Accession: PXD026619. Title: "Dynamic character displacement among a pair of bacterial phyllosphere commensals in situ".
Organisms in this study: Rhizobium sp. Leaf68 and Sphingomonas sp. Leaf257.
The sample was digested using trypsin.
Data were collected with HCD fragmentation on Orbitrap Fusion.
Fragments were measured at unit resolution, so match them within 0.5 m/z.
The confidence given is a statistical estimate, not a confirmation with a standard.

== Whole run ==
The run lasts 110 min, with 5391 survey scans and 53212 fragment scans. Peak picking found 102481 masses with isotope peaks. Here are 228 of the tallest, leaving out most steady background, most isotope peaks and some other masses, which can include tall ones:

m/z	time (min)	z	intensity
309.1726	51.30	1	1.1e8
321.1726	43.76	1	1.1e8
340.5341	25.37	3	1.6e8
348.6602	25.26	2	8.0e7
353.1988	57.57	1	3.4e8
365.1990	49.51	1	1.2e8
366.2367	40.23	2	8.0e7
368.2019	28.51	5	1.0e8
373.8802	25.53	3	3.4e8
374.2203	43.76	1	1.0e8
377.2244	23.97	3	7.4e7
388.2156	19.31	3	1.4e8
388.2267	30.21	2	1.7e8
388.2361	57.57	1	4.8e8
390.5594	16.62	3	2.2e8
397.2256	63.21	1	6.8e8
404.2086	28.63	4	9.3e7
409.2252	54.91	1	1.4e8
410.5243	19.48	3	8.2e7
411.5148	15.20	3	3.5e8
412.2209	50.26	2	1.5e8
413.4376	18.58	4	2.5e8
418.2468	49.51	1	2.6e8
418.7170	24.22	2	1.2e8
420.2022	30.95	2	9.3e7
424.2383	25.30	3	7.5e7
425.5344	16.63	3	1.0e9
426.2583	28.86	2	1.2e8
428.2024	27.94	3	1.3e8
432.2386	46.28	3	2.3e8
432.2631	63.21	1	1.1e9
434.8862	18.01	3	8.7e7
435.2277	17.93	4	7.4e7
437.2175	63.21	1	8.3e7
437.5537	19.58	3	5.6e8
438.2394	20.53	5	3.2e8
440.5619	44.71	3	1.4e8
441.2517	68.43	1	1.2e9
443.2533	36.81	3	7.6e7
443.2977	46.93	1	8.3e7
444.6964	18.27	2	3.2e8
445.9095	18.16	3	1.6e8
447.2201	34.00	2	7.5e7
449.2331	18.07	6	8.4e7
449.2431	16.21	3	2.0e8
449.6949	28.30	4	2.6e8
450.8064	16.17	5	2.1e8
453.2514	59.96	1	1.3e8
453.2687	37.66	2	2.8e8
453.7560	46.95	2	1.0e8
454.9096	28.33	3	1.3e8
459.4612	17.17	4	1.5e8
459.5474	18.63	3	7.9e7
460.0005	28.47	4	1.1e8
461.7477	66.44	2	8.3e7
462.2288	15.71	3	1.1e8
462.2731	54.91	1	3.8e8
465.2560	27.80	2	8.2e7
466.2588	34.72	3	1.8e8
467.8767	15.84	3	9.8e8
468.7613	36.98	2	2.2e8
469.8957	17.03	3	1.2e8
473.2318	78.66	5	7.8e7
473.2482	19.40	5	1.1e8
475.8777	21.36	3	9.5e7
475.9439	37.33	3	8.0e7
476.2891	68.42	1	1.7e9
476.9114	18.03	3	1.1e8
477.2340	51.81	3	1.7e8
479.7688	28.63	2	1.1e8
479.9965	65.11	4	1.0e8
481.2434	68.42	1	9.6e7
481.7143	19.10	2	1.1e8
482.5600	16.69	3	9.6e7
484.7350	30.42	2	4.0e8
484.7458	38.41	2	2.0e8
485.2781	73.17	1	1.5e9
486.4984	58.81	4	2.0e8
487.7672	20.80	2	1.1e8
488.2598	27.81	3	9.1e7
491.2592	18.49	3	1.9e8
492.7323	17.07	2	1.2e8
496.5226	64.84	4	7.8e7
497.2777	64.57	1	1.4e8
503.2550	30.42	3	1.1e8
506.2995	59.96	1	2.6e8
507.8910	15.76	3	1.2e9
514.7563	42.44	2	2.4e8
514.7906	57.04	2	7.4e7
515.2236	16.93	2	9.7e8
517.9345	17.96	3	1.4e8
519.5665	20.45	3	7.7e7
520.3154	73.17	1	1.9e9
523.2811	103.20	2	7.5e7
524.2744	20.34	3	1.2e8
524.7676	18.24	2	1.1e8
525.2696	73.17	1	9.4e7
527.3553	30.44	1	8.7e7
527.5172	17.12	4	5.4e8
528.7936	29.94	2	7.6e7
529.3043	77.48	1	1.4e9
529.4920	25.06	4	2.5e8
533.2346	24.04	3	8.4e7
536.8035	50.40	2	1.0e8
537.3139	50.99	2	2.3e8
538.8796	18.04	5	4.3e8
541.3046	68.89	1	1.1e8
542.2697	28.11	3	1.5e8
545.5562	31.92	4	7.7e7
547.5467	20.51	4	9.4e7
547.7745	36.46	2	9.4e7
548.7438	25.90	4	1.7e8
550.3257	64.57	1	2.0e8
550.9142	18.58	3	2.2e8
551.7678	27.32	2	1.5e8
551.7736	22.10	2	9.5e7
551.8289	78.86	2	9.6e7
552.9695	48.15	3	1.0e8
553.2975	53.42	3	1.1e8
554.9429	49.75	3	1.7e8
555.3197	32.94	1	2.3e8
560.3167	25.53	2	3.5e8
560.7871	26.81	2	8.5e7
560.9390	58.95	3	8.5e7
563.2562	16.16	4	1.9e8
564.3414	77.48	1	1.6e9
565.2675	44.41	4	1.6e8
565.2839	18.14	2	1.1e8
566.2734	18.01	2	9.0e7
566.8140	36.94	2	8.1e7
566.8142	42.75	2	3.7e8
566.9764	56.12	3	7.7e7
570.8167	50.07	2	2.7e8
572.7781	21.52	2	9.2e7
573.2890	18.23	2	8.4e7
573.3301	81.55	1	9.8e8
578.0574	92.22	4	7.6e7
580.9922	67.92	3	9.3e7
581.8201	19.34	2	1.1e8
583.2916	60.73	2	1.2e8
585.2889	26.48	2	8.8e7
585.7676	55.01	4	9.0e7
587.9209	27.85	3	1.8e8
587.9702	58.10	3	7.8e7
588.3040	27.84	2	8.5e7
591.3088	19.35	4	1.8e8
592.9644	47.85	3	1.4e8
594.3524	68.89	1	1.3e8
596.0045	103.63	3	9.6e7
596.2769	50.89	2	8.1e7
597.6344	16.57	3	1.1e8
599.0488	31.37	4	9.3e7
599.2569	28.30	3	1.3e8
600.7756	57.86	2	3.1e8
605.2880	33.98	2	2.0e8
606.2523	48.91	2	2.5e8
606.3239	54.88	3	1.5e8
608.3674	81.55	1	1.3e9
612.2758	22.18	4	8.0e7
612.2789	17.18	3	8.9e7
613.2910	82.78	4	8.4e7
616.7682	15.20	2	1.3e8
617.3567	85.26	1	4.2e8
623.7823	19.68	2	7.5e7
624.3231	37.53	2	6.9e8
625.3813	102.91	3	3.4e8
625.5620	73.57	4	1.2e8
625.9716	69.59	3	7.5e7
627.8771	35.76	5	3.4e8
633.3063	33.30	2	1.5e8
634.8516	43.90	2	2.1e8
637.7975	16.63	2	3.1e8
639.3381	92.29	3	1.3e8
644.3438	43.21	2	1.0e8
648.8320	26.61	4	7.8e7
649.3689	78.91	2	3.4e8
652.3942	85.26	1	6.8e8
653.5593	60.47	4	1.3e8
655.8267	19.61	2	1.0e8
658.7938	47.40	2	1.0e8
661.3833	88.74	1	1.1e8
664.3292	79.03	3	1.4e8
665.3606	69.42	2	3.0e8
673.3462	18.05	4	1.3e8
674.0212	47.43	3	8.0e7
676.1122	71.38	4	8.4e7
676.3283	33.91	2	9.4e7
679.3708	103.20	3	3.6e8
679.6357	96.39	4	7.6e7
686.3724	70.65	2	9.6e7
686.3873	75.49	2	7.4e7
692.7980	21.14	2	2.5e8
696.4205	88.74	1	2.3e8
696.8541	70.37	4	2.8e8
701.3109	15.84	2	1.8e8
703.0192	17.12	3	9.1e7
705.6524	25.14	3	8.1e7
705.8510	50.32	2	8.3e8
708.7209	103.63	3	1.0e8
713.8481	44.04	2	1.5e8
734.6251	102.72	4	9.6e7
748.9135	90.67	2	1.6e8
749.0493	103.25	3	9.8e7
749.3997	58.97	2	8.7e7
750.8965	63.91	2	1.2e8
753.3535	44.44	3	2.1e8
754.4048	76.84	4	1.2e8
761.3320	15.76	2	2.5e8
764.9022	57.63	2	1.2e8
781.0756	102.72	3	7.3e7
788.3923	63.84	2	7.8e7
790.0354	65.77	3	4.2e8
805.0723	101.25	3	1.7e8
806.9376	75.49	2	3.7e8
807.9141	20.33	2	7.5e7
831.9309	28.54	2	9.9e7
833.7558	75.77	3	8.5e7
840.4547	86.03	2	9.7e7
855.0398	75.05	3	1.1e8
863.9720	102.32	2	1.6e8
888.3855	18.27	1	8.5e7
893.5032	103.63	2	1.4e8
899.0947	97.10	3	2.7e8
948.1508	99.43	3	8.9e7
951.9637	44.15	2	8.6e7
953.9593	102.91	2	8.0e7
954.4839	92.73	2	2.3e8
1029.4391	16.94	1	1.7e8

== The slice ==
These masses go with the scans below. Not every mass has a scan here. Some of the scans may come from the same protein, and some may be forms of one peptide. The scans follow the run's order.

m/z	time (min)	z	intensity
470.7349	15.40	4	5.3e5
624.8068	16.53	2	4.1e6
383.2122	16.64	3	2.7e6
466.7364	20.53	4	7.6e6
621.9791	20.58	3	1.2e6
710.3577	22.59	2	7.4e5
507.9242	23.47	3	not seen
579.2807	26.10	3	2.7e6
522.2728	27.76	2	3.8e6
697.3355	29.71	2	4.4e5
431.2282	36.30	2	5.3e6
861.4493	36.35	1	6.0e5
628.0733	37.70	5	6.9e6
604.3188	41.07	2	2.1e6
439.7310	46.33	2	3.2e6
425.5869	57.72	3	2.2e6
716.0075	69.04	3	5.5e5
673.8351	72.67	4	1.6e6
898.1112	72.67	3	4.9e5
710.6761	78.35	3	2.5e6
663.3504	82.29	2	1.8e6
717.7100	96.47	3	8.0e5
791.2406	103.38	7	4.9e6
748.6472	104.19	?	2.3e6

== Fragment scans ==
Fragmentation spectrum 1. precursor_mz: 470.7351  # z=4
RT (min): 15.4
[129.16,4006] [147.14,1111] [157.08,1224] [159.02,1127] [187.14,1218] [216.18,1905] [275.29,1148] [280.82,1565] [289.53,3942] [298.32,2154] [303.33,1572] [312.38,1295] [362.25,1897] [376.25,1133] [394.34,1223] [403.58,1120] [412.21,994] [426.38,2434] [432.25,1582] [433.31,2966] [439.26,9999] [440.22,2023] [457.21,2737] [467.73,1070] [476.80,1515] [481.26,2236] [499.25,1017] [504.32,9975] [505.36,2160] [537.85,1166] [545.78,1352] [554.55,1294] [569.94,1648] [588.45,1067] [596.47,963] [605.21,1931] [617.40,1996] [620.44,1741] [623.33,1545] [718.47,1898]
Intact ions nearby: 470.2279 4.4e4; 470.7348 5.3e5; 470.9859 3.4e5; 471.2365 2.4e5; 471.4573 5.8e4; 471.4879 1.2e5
Putative peptide: EGRNPSTGESM(+15.99)TIAASKK
Reliability: confident
Marked peaks: 147.14 y1 | 275.29 y2 | 362.25 y3 | 433.31 y4 | 504.32 y5 | 617.40 y6 | 718.47 y7 | 476.80 y9^2 | 569.94 y11^2 | 620.44 y12^2 | 187.14 b2 | 457.21 b4 | 129.16 y1-18 | 439.26 b4-18 | 499.25 b10-18^2 | 159.02 a2 | 623.33 b6-18 or b12-18^2 | 505.36 y5 isotope

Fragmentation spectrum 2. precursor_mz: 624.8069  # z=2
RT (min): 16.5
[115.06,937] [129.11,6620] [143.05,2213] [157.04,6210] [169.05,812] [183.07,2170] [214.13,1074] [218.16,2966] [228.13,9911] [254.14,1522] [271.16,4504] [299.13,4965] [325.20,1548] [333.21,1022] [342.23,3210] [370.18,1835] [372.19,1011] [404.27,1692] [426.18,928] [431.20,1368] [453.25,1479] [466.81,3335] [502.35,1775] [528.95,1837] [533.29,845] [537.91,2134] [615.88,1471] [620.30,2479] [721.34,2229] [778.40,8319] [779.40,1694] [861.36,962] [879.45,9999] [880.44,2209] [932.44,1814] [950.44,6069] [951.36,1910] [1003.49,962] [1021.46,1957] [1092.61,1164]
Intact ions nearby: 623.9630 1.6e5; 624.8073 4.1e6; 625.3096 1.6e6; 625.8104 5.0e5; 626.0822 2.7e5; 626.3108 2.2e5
Putative peptide: GVAAATGTSEADAK
Reliability: confident
Marked peaks: 218.16 y2 | 333.21 y3 | 404.27 y4 | 533.29 y5 | 620.30 y6 | 721.34 y7 | 778.40 y8 | 879.45 y9 | 950.44 y10 | 1021.46 y11 | 1092.61 y12 | 157.04 b2 | 228.13 b3 | 299.13 b4 | 370.18 b5 | 861.36 y9-18 | 431.20 y9-18^2 | 932.44 y10-18 | 466.81 y10-18^2 | 502.35 y11-18^2 | 537.91 y12-18^2 | 453.25 b6-18 | 129.11 a2 | 271.16 a4 | 342.23 a5 | 1003.49 y11-18 or a12 | 615.88 parent-18^2 | 779.40 y8 isotope | 880.44 y9 isotope | 951.36 y10 isotope

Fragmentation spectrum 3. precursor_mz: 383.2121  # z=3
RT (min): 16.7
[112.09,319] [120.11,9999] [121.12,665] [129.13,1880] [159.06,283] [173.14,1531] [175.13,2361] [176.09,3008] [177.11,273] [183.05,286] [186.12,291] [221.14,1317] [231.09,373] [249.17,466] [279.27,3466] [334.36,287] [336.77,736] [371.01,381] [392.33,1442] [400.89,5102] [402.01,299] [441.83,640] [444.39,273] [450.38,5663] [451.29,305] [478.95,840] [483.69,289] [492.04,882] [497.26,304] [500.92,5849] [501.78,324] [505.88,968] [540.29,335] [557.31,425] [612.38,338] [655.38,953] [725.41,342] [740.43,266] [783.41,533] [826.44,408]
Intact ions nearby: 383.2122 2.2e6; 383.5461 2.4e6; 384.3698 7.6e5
Putative peptide: FTVKDRPER
Reliability: confident
Marked peaks: 175.13 y1 | 557.31 y4 | 279.27 y4^2 | 336.77 y5^2 | 400.89 y6^2 | 450.38 y7^2 | 500.92 y8^2 | 249.17 b2 | 655.38 y5-17 | 492.04 y8-18^2 | 231.09 b2-18 | 826.44 b7-18 | 221.14 a2 | 120.11 imm(F)

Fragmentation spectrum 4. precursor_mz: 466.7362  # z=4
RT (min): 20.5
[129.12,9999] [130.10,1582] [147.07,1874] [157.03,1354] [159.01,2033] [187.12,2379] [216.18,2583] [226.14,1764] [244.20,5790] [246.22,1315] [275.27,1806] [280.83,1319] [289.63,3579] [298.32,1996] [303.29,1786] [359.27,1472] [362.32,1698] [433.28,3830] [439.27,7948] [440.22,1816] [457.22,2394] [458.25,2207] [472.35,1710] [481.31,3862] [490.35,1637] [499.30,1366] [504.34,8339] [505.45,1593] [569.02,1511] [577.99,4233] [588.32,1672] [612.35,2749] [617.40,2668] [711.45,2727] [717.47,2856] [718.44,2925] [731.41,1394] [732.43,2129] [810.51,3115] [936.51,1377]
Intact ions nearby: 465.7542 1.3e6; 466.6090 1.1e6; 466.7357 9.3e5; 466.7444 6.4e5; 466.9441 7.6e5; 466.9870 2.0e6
Compared with scan 1, the neutral mass is about 16.00 Da lighter. Recurring here: scan 1's b4, y1, y2, y3, y4, y5, y6 and y7. Moved by the same mass, divided by the ion's charge: scan 1's y12^2 to 612.35.
Putative peptide: EGRNPSTGESMTIAASKK
Reliability: confident
Marked peaks: 147.07 y1 | 275.27 y2 | 362.32 y3 | 433.28 y4 | 504.34 y5 | 617.40 y6 | 718.44 y7 | 936.51 y9 | 612.35 y12^2 | 187.12 b2 | 457.22 b4 | 129.12 y1-18 | 439.27 b4-18 | 499.30 b10-18^2 | 159.01 a2 | 505.45 y5 isotope

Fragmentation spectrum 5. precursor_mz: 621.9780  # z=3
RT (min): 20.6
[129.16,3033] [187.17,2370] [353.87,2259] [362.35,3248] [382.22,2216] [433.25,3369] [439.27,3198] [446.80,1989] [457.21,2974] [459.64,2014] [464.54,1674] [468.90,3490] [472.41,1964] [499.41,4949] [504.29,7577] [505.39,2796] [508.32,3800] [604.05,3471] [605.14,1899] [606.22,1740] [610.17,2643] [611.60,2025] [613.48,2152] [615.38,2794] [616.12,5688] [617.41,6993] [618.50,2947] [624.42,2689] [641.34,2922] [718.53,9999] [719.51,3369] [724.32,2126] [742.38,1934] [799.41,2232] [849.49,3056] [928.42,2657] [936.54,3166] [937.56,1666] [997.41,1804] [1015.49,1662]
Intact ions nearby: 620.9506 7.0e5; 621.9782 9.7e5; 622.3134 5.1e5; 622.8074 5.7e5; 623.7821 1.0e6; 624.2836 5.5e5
Same neutral mass as scan 4, at another charge and at about the same time. Shared peaks include scan 4's b2, b4, y3, y4, y5, y6, y7 and y9.
Putative peptide: EGRNPSTGESMTIAASKK
Reliability: confident
Marked peaks: 362.35 y3 | 433.25 y4 | 504.29 y5 | 617.41 y6 | 718.53 y7 | 849.49 y8 | 936.54 y9 | 468.90 y9^2 | 187.17 b2 | 457.21 b4 | 641.34 b6 | 742.38 b7 | 799.41 b8 | 928.42 b9 | 1015.49 b10 | 508.32 b10^2 | 624.42 b12^2 | 129.16 y1-18 | 724.32 b7-18 | 997.41 b10-18 | 499.41 b10-18^2 | 615.38 b12-18^2 | 616.12 parent-18^3 | 505.39 y5 isotope | 618.50 y6 isotope | 719.51 y7 isotope | 937.56 y9 isotope

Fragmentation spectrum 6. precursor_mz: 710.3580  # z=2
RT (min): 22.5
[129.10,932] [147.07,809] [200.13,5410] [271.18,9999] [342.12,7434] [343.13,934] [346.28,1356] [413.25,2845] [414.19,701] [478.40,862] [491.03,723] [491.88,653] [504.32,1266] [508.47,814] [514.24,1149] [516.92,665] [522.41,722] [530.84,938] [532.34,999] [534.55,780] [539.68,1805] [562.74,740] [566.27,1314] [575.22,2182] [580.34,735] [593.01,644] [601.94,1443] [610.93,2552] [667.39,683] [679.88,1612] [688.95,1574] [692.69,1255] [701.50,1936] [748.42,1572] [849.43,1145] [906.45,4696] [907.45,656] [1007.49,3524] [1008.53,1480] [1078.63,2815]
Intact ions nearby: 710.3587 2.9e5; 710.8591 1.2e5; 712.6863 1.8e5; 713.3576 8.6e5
Putative peptide: (+43.01)-GVAAATGTSEADAKK
Reliability: probable
Marked peaks: 147.07 y1 | 346.28 y3 | 532.34 y5 | 748.42 y7 | 849.43 y8 | 906.45 y9 | 1007.49 y10 | 504.32 y10^2 | 1078.63 y11 | 575.22 y12^2 | 610.93 y13^2 | 200.13 b2 | 271.18 b3 | 342.12 b4 | 413.25 b5 | 514.24 b6 | 129.10 y1-18 | 530.84 y11-18^2 | 566.27 y12-18^2 | 601.94 y13-18^2 | 701.50 parent-18^2 | 414.19 b5 isotope | 907.45 y9 isotope | 1008.53 y10 isotope

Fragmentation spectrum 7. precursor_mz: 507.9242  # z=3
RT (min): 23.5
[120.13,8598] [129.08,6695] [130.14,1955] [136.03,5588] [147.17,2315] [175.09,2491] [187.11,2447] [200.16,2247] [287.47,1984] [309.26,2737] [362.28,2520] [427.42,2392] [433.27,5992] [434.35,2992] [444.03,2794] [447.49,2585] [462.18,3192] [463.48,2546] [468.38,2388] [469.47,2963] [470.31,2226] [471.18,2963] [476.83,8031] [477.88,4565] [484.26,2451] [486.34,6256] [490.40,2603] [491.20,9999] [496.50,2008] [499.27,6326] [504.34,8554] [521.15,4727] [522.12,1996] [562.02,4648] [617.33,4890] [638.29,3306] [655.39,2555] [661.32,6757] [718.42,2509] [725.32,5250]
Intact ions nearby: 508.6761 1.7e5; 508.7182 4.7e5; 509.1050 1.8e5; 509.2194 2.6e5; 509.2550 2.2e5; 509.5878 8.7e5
Relative to scan 5, this peptide measures about 342.16 Da lighter. Recurring here: scan 5's y3, y4, y5, y6 and y7.
Putative peptide: NPSTGESMTIAASKK
Reliability: confident
Marked peaks: 147.17 y1 | 362.28 y3 | 433.27 y4 | 504.34 y5 | 617.33 y6 | 309.26 y6^2 | 718.42 y7 | 562.02 y11^2 | 129.08 y1-18

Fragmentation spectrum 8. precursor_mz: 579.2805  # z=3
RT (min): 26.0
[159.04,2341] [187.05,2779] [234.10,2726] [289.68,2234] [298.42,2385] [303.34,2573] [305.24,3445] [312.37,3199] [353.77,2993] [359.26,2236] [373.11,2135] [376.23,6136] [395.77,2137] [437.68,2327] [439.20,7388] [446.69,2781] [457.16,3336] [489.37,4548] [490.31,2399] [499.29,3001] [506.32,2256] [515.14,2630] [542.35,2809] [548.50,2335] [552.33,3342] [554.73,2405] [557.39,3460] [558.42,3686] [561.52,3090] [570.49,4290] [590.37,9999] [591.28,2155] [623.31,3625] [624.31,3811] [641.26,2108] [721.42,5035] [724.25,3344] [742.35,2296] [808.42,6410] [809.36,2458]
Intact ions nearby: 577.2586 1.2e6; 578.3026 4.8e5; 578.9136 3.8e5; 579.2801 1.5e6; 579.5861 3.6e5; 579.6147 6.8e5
Relative to scan 5, the neutral mass is about 128.09 Da lighter. Recurring here: scan 5's b2, b4, b6, b7 and b12^2. Moved by the same mass: that scan's y3 to 234.10 (y2 here), y4 to 305.24 (y3 here), y5 to 376.23 (y4 here), y6 to 489.37 (y5 here), y7 to 590.37 (y6 here).
Putative peptide: EGRNPSTGESMTIAASK
Reliability: confident
Marked peaks: 234.10 y2 | 305.24 y3 | 376.23 y4 | 489.37 y5 | 590.37 y6 | 721.42 y7 | 808.42 y8 | 548.50 y11^2 | 187.05 b2 | 457.16 b4 | 641.26 b6 | 742.35 b7 | 624.31 b12^2 | 359.26 y4-17 | 395.77 y8-18^2 | 439.20 b4-18 | 623.31 b6-18 | 159.04 a2 | 591.28 y6 isotope | 809.36 y8 isotope

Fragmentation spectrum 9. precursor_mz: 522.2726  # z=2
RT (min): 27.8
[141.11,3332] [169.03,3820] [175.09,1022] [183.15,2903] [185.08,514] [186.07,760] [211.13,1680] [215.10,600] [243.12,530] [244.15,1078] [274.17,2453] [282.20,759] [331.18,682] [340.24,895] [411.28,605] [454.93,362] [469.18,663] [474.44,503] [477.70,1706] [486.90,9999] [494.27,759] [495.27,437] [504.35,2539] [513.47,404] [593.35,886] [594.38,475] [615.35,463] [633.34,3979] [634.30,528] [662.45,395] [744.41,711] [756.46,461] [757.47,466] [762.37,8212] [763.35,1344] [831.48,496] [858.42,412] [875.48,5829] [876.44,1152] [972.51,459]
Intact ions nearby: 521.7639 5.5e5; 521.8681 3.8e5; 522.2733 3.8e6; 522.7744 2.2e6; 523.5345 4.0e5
Putative peptide: APLEETEVR
Reliability: confident
Marked peaks: 175.09 y1 | 274.17 y2 | 504.35 y4 | 633.34 y5 | 762.37 y6 | 875.48 y7 | 972.51 y8 | 486.90 y8^2 | 169.03 b2 | 282.20 b3 | 411.28 b4 | 615.35 y5-18 | 744.41 y6-18 | 858.42 y7-17 | 477.70 y8-18^2 | 141.11 a2 | 513.47 parent-18^2 | 634.30 y5 isotope | 763.35 y6 isotope | 876.44 y7 isotope

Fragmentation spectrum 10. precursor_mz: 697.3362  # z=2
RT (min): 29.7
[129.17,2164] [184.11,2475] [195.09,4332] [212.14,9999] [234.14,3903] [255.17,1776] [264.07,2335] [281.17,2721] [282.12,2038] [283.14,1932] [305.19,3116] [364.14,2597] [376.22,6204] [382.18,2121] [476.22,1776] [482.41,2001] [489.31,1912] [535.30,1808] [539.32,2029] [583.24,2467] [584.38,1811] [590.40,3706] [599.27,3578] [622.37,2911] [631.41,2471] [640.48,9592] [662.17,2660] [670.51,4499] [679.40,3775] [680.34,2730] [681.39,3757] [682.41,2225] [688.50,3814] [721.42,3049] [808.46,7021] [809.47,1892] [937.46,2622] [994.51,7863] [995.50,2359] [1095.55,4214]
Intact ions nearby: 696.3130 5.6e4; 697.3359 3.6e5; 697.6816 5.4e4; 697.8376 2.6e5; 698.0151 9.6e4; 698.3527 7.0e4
Compared with scan 7, the neutral mass is about 128.09 Da lighter. Moved by the same mass: scan 7's y3 to 234.14 (y2 here), y4 to 305.19 (y3 here), y5 to 376.22 (y4 here), y6 to 489.31 (y5 here), y7 to 590.40 (y6 here).
Putative peptide: NPSTGESMTIAASK
Reliability: confident
Marked peaks: 234.14 y2 | 305.19 y3 | 376.22 y4 | 489.31 y5 | 590.40 y6 | 721.42 y7 | 808.46 y8 | 937.46 y9 | 994.51 y10 | 1095.55 y11 | 640.48 y13^2 | 212.14 b2 | 129.17 y1-18 | 539.32 y11-18^2 | 631.41 y13-18^2 | 195.09 b2-17 | 281.17 b3-18 | 382.18 b4-18 | 184.11 a2 | 688.50 parent-18^2 | 809.47 y8 isotope | 995.50 y10 isotope

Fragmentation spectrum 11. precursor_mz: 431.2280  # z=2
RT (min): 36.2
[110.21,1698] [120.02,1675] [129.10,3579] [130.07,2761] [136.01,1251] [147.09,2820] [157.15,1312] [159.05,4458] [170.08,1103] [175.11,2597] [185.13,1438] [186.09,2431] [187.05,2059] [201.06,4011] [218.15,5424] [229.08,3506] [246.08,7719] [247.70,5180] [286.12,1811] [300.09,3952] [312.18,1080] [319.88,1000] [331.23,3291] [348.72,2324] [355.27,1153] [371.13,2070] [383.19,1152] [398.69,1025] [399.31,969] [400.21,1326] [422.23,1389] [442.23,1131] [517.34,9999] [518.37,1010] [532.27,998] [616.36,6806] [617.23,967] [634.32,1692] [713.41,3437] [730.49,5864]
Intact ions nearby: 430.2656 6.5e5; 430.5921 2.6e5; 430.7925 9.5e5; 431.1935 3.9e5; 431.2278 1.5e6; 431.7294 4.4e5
Putative peptide: MNVGELAK
Reliability: confident
Marked peaks: 147.09 y1 | 218.15 y2 | 331.23 y3 | 517.34 y5 | 616.36 y6 | 730.49 y7 | 246.08 b2 | 129.10 y1-18 | 442.23 y4-18 | 229.08 b2-17 | 422.23 parent-18^2 | 518.37 y5 isotope | 617.23 y6 isotope

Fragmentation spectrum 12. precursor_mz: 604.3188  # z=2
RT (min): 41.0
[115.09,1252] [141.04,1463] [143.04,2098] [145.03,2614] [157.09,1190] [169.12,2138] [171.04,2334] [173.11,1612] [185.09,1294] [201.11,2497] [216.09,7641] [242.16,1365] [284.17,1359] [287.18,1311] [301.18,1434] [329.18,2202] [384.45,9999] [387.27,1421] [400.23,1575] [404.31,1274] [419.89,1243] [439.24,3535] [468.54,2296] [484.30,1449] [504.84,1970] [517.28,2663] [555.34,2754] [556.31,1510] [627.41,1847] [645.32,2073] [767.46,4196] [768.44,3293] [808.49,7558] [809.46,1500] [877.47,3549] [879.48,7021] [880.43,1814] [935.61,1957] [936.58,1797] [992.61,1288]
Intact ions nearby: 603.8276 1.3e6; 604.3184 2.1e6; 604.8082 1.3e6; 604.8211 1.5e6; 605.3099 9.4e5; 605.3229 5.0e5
Putative peptide: SGALAYQLQEK
Reliability: confident
Marked peaks: 404.31 y3 | 517.28 y4 | 645.32 y5 | 808.49 y6 | 879.48 y7 | 992.61 y8 | 145.03 b2 | 216.09 b3 | 329.18 b4 | 400.23 b5 | 387.27 y3-17 | 301.18 a4 | 809.46 y6 isotope | 880.43 y7 isotope

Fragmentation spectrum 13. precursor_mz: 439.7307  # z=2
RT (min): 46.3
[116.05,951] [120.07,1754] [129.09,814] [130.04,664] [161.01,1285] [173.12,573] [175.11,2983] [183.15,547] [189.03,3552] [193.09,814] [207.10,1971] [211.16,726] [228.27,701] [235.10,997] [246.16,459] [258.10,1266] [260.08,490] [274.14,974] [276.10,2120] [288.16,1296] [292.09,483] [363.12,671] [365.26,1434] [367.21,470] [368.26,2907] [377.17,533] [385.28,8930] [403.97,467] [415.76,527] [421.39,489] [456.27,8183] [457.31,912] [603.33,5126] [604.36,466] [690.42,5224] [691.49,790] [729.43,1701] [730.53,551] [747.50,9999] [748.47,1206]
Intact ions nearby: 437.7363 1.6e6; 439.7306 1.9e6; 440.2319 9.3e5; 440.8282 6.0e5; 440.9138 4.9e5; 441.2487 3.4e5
Putative peptide: MGSFAPIR
Reliability: confident
Marked peaks: 175.11 y1 | 288.16 y2 | 385.28 y3 | 456.27 y4 | 603.33 y5 | 690.42 y6 | 747.50 y7 | 189.03 b2 | 276.10 b3 | 367.21 y3-18 | 368.26 y3-17 | 729.43 y7-18 | 365.26 y7-18^2 | 258.10 b3-18 | 161.01 a2 | 120.07 imm(F) | 457.31 y4 isotope | 604.36 y5 isotope | 691.49 y6 isotope | 730.53 y7-18 isotope | 748.47 y7 isotope

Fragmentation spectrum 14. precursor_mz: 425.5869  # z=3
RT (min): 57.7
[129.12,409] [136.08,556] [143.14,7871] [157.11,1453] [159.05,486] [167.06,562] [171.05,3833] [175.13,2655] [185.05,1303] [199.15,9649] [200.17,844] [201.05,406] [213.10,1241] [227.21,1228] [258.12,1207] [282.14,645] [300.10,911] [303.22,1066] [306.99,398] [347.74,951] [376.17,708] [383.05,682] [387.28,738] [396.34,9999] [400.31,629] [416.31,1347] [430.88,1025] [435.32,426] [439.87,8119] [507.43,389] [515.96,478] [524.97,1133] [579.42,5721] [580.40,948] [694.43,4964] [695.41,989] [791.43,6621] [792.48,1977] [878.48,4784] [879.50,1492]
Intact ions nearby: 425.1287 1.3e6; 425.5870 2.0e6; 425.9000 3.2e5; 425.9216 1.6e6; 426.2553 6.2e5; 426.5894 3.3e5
Putative peptide: LIGISPDYIKR
Reliability: confident
Marked peaks: 175.13 y1 | 303.22 y2 | 416.31 y3 | 579.42 y4 | 694.43 y5 | 347.74 y5^2 | 791.43 y6 | 396.34 y6^2 | 878.48 y7 | 439.87 y7^2 | 524.97 y9^2 | 227.21 b2 | 157.11 y1-18 | 387.28 y6-18^2 | 515.96 y9-18^2 | 282.14 b6-18^2 | 199.15 a2 | 136.08 imm(Y) | 580.40 y4 isotope | 695.41 y5 isotope | 792.48 y6 isotope | 879.50 y7 isotope

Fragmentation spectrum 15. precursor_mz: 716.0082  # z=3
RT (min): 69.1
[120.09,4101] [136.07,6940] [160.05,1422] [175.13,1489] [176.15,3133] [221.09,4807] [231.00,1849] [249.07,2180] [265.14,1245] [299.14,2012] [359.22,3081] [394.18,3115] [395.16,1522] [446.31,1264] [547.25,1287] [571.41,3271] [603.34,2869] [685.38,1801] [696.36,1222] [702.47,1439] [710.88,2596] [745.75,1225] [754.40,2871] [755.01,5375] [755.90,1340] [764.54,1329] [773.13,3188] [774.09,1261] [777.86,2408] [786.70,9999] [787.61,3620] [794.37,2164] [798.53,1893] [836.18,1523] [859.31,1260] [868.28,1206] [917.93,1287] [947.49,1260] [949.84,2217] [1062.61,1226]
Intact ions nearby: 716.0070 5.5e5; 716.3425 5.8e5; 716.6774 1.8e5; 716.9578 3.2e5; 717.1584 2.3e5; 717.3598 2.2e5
Putative peptide: FTYYPAGHM(+15.99)TYLNPDALR
Reliability: confident
Marked peaks: 175.13 y1 | 359.22 y3 | 571.41 y5 | 685.38 y6 | 798.53 y7 | 1062.61 y9 | 702.47 y12^2 | 786.70 y14^2 | 868.28 y15^2 | 949.84 y16^2 | 249.07 b2 | 394.18 b3-18 | 221.09 a2 | 547.25 a4 | 777.86 y14-17^2 or y14-18^2 | 120.09 imm(F) | 136.07 imm(Y)

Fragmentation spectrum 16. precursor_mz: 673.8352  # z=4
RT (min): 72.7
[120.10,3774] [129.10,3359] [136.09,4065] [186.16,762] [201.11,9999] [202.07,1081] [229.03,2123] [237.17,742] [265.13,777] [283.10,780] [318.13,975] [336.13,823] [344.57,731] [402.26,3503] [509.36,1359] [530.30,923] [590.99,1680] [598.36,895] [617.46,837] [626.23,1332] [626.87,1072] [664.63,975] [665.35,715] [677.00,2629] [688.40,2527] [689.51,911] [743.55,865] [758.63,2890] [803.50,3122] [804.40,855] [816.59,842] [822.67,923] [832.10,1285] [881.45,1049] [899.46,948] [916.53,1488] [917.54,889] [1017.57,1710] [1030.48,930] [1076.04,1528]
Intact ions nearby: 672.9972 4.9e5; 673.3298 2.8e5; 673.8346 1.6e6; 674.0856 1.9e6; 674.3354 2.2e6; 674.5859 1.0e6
Putative peptide: DIEGKPTASMFYTAYTLDGTKPGTK
Reliability: confident
Marked peaks: 402.26 y4 | 530.30 y5 | 688.40 y7 | 344.57 y7^2 | 803.50 y8 | 916.53 y9 | 1017.57 y10 | 509.36 y10^2 | 590.99 y11^2 | 626.23 y12^2 | 677.00 y13^2 | 758.63 y14^2 | 832.10 y15^2 | 229.03 b2 | 899.46 b9 | 1030.48 b10 | 129.10 y1-18 | 617.46 y12-18^2 | 881.45 b9-18 | 201.11 a2 | 120.10 imm(F) | 136.09 imm(Y) | 689.51 y7 isotope | 804.40 y8 isotope | 917.54 y9 isotope

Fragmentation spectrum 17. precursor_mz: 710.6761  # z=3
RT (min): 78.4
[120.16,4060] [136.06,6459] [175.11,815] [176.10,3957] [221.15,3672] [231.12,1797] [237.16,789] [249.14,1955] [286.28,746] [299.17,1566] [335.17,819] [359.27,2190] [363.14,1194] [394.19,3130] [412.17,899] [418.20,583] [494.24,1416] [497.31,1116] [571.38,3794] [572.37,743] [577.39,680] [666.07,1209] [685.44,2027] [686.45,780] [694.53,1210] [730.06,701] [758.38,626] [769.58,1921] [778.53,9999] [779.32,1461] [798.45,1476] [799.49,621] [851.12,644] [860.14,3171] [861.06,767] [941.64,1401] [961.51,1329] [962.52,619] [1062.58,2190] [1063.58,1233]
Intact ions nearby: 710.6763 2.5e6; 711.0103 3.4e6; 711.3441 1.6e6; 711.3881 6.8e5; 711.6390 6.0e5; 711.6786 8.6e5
Against scan 15, this peptide measures about 16.00 Da lighter. Shared peaks include scan 15's b2, y1, y3, y5, y6, y7 and y9. Moved by the same mass, divided by the ion's charge: scan 15's y12^2 to 694.53, y14^2 to 778.53, y15^2 to 860.14, y16^2 to 941.64.
Putative peptide: FTYYPAGHMTYLNPDALR
Reliability: confident
Marked peaks: 175.11 y1 | 359.27 y3 | 571.38 y5 | 286.28 y5^2 | 685.44 y6 | 798.45 y7 | 961.51 y8 | 1062.58 y9 | 666.07 y11^2 | 694.53 y12^2 | 730.06 y13^2 | 778.53 y14^2 | 860.14 y15^2 | 941.64 y16^2 | 249.14 b2 | 412.17 b3 | 769.58 y14-18^2 | 851.12 y15-18^2 | 231.12 b2-18 | 394.19 b3-18 | 221.15 a2 | 120.16 imm(F) | 136.06 imm(Y) | 572.37 y5 isotope | 686.45 y6 isotope | 799.49 y7 isotope | 962.52 y8 isotope | 1063.58 y9 isotope

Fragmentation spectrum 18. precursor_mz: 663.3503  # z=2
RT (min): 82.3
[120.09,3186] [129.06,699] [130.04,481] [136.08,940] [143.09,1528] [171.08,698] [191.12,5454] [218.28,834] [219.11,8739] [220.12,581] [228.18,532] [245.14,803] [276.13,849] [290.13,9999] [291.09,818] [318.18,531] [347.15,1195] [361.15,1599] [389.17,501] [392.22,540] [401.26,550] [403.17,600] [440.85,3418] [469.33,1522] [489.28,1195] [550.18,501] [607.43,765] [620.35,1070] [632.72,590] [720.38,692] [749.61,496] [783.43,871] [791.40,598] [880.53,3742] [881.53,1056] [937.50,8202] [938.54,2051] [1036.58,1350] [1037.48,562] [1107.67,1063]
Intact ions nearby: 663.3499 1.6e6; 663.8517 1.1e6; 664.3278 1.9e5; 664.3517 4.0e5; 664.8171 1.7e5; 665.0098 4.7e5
Putative peptide: AFAVGPYMSALAK
Reliability: confident
Marked peaks: 218.28 y2 | 489.28 y5 | 620.35 y6 | 783.43 y7 | 392.22 y7^2 | 880.53 y8 | 440.85 y8^2 | 937.50 y9 | 469.33 y9^2 | 1036.58 y10 | 1107.67 y11 | 219.11 b2 | 290.13 b3 | 389.17 b4 | 129.06 y1-18 | 191.12 a2 | 361.15 a4 | 120.09 imm(F) | 136.08 imm(Y) | 881.53 y8 isotope | 938.54 y9 isotope | 1037.48 y10 isotope

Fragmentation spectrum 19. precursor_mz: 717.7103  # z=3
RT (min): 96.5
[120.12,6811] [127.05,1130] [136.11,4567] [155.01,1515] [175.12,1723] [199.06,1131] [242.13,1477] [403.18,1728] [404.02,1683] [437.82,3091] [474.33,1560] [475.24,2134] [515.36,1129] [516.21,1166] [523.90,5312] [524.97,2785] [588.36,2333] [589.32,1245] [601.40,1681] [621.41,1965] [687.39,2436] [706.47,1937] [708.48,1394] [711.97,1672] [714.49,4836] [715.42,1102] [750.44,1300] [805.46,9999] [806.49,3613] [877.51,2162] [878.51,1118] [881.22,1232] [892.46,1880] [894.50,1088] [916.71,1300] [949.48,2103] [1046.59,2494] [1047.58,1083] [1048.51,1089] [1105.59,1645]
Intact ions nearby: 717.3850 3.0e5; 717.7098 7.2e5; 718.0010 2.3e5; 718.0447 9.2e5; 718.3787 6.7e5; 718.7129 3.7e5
Putative peptide: RPVTFLYNGGPGSPSFWLR
Reliability: confident
Marked peaks: 175.12 y1 | 474.33 y3 | 621.41 y4 | 708.48 y5 | 805.46 y6 | 403.18 y6^2 | 892.46 y7 | 949.48 y8 | 475.24 y8^2 | 1046.59 y9 | 523.90 y9^2 | 601.40 b5 | 714.49 b6 | 877.51 b7 | 1048.51 b9 | 1105.59 b10 | 711.97 parent-18^3 | 120.12 imm(F) | 136.11 imm(Y) | 715.42 b6 isotope | 806.49 y6 isotope | 878.51 b7 isotope | 1047.58 y9 isotope

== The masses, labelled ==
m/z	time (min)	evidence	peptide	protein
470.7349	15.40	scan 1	EGRNPSTGESM(+15.99)TIAASKK	HU family DNA-binding protein (A0A7Y7URV5)
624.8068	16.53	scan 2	GVAAATGTSEADAK	HU family DNA-binding protein (A0A7Y7URV5)
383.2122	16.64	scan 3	FTVKDRPER	HU family DNA-binding protein (A0A7Y7URV5)
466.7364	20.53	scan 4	EGRNPSTGESMTIAASKK	HU family DNA-binding protein (A0A7Y7URV5)
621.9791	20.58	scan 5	EGRNPSTGESMTIAASKK	HU family DNA-binding protein (A0A7Y7URV5)
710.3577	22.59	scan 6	(+43.01)-GVAAATGTSEADAKK	HU family DNA-binding protein (A0A7Y7URV5)
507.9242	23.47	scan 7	NPSTGESMTIAASKK	HU family DNA-binding protein (A0A7Y7URV5)
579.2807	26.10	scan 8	EGRNPSTGESMTIAASK	HU family DNA-binding protein (A0A7Y7URV5)
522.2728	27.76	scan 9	APLEETEVR	Peptidase S10 (A0ABU5LNZ8)
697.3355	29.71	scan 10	NPSTGESMTIAASK	HU family DNA-binding protein (A0A7Y7URV5)
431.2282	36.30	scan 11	MNVGELAK	HU family DNA-binding protein (A0A7Y7URV5)
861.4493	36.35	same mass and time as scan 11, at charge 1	MNVGELAK	HU family DNA-binding protein (A0A7Y7URV5)
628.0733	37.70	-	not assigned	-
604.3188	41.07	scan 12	SGALAYQLQEK	Peptidase S10 (A0ABU5LNZ8)
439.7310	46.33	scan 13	MGSFAPIR	Peptidase S10 (A0ABU5LNZ8)
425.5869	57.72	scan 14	LIGISPDYIKR	Peptidase S10 (A0ABU5LNZ8)
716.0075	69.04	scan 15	FTYYPAGHM(+15.99)TYLNPDALR	Peptidase S10 (A0ABU5LNZ8)
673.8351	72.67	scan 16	DIEGKPTASMFYTAYTLDGTKPGTK	Peptidase S10 (A0ABU5LNZ8)
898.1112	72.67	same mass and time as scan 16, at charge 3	DIEGKPTASMFYTAYTLDGTKPGTK	Peptidase S10 (A0ABU5LNZ8)
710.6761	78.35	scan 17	FTYYPAGHMTYLNPDALR	Peptidase S10 (A0ABU5LNZ8)
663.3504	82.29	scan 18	AFAVGPYMSALAK	Peptidase S10 (A0ABU5LNZ8)
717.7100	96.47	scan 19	RPVTFLYNGGPGSPSFWLR	Peptidase S10 (A0ABU5LNZ8)
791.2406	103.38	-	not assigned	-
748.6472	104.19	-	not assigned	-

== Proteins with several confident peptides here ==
- Scans 1, 2, 3, 4, 5, 6, 7, 8, 10 and 11: 8 peptides of HU family DNA-binding protein (HKX05_16485, A0A7Y7URV5, Sphingomonas sanguinis). These scans cover residues 1-23 and 50-76 of its 89 residues.
- Scans 9, 12, 13, 14, 15, 16, 17, 18 and 19: 8 peptides of Peptidase S10 (N4G62_06390, A0ABU5LNZ8, Sphingomonas sanguinis). These scans cover residues 32-40, 65-116, 207-217, 277-289, 308-318 and 471-488 of its 527 residues.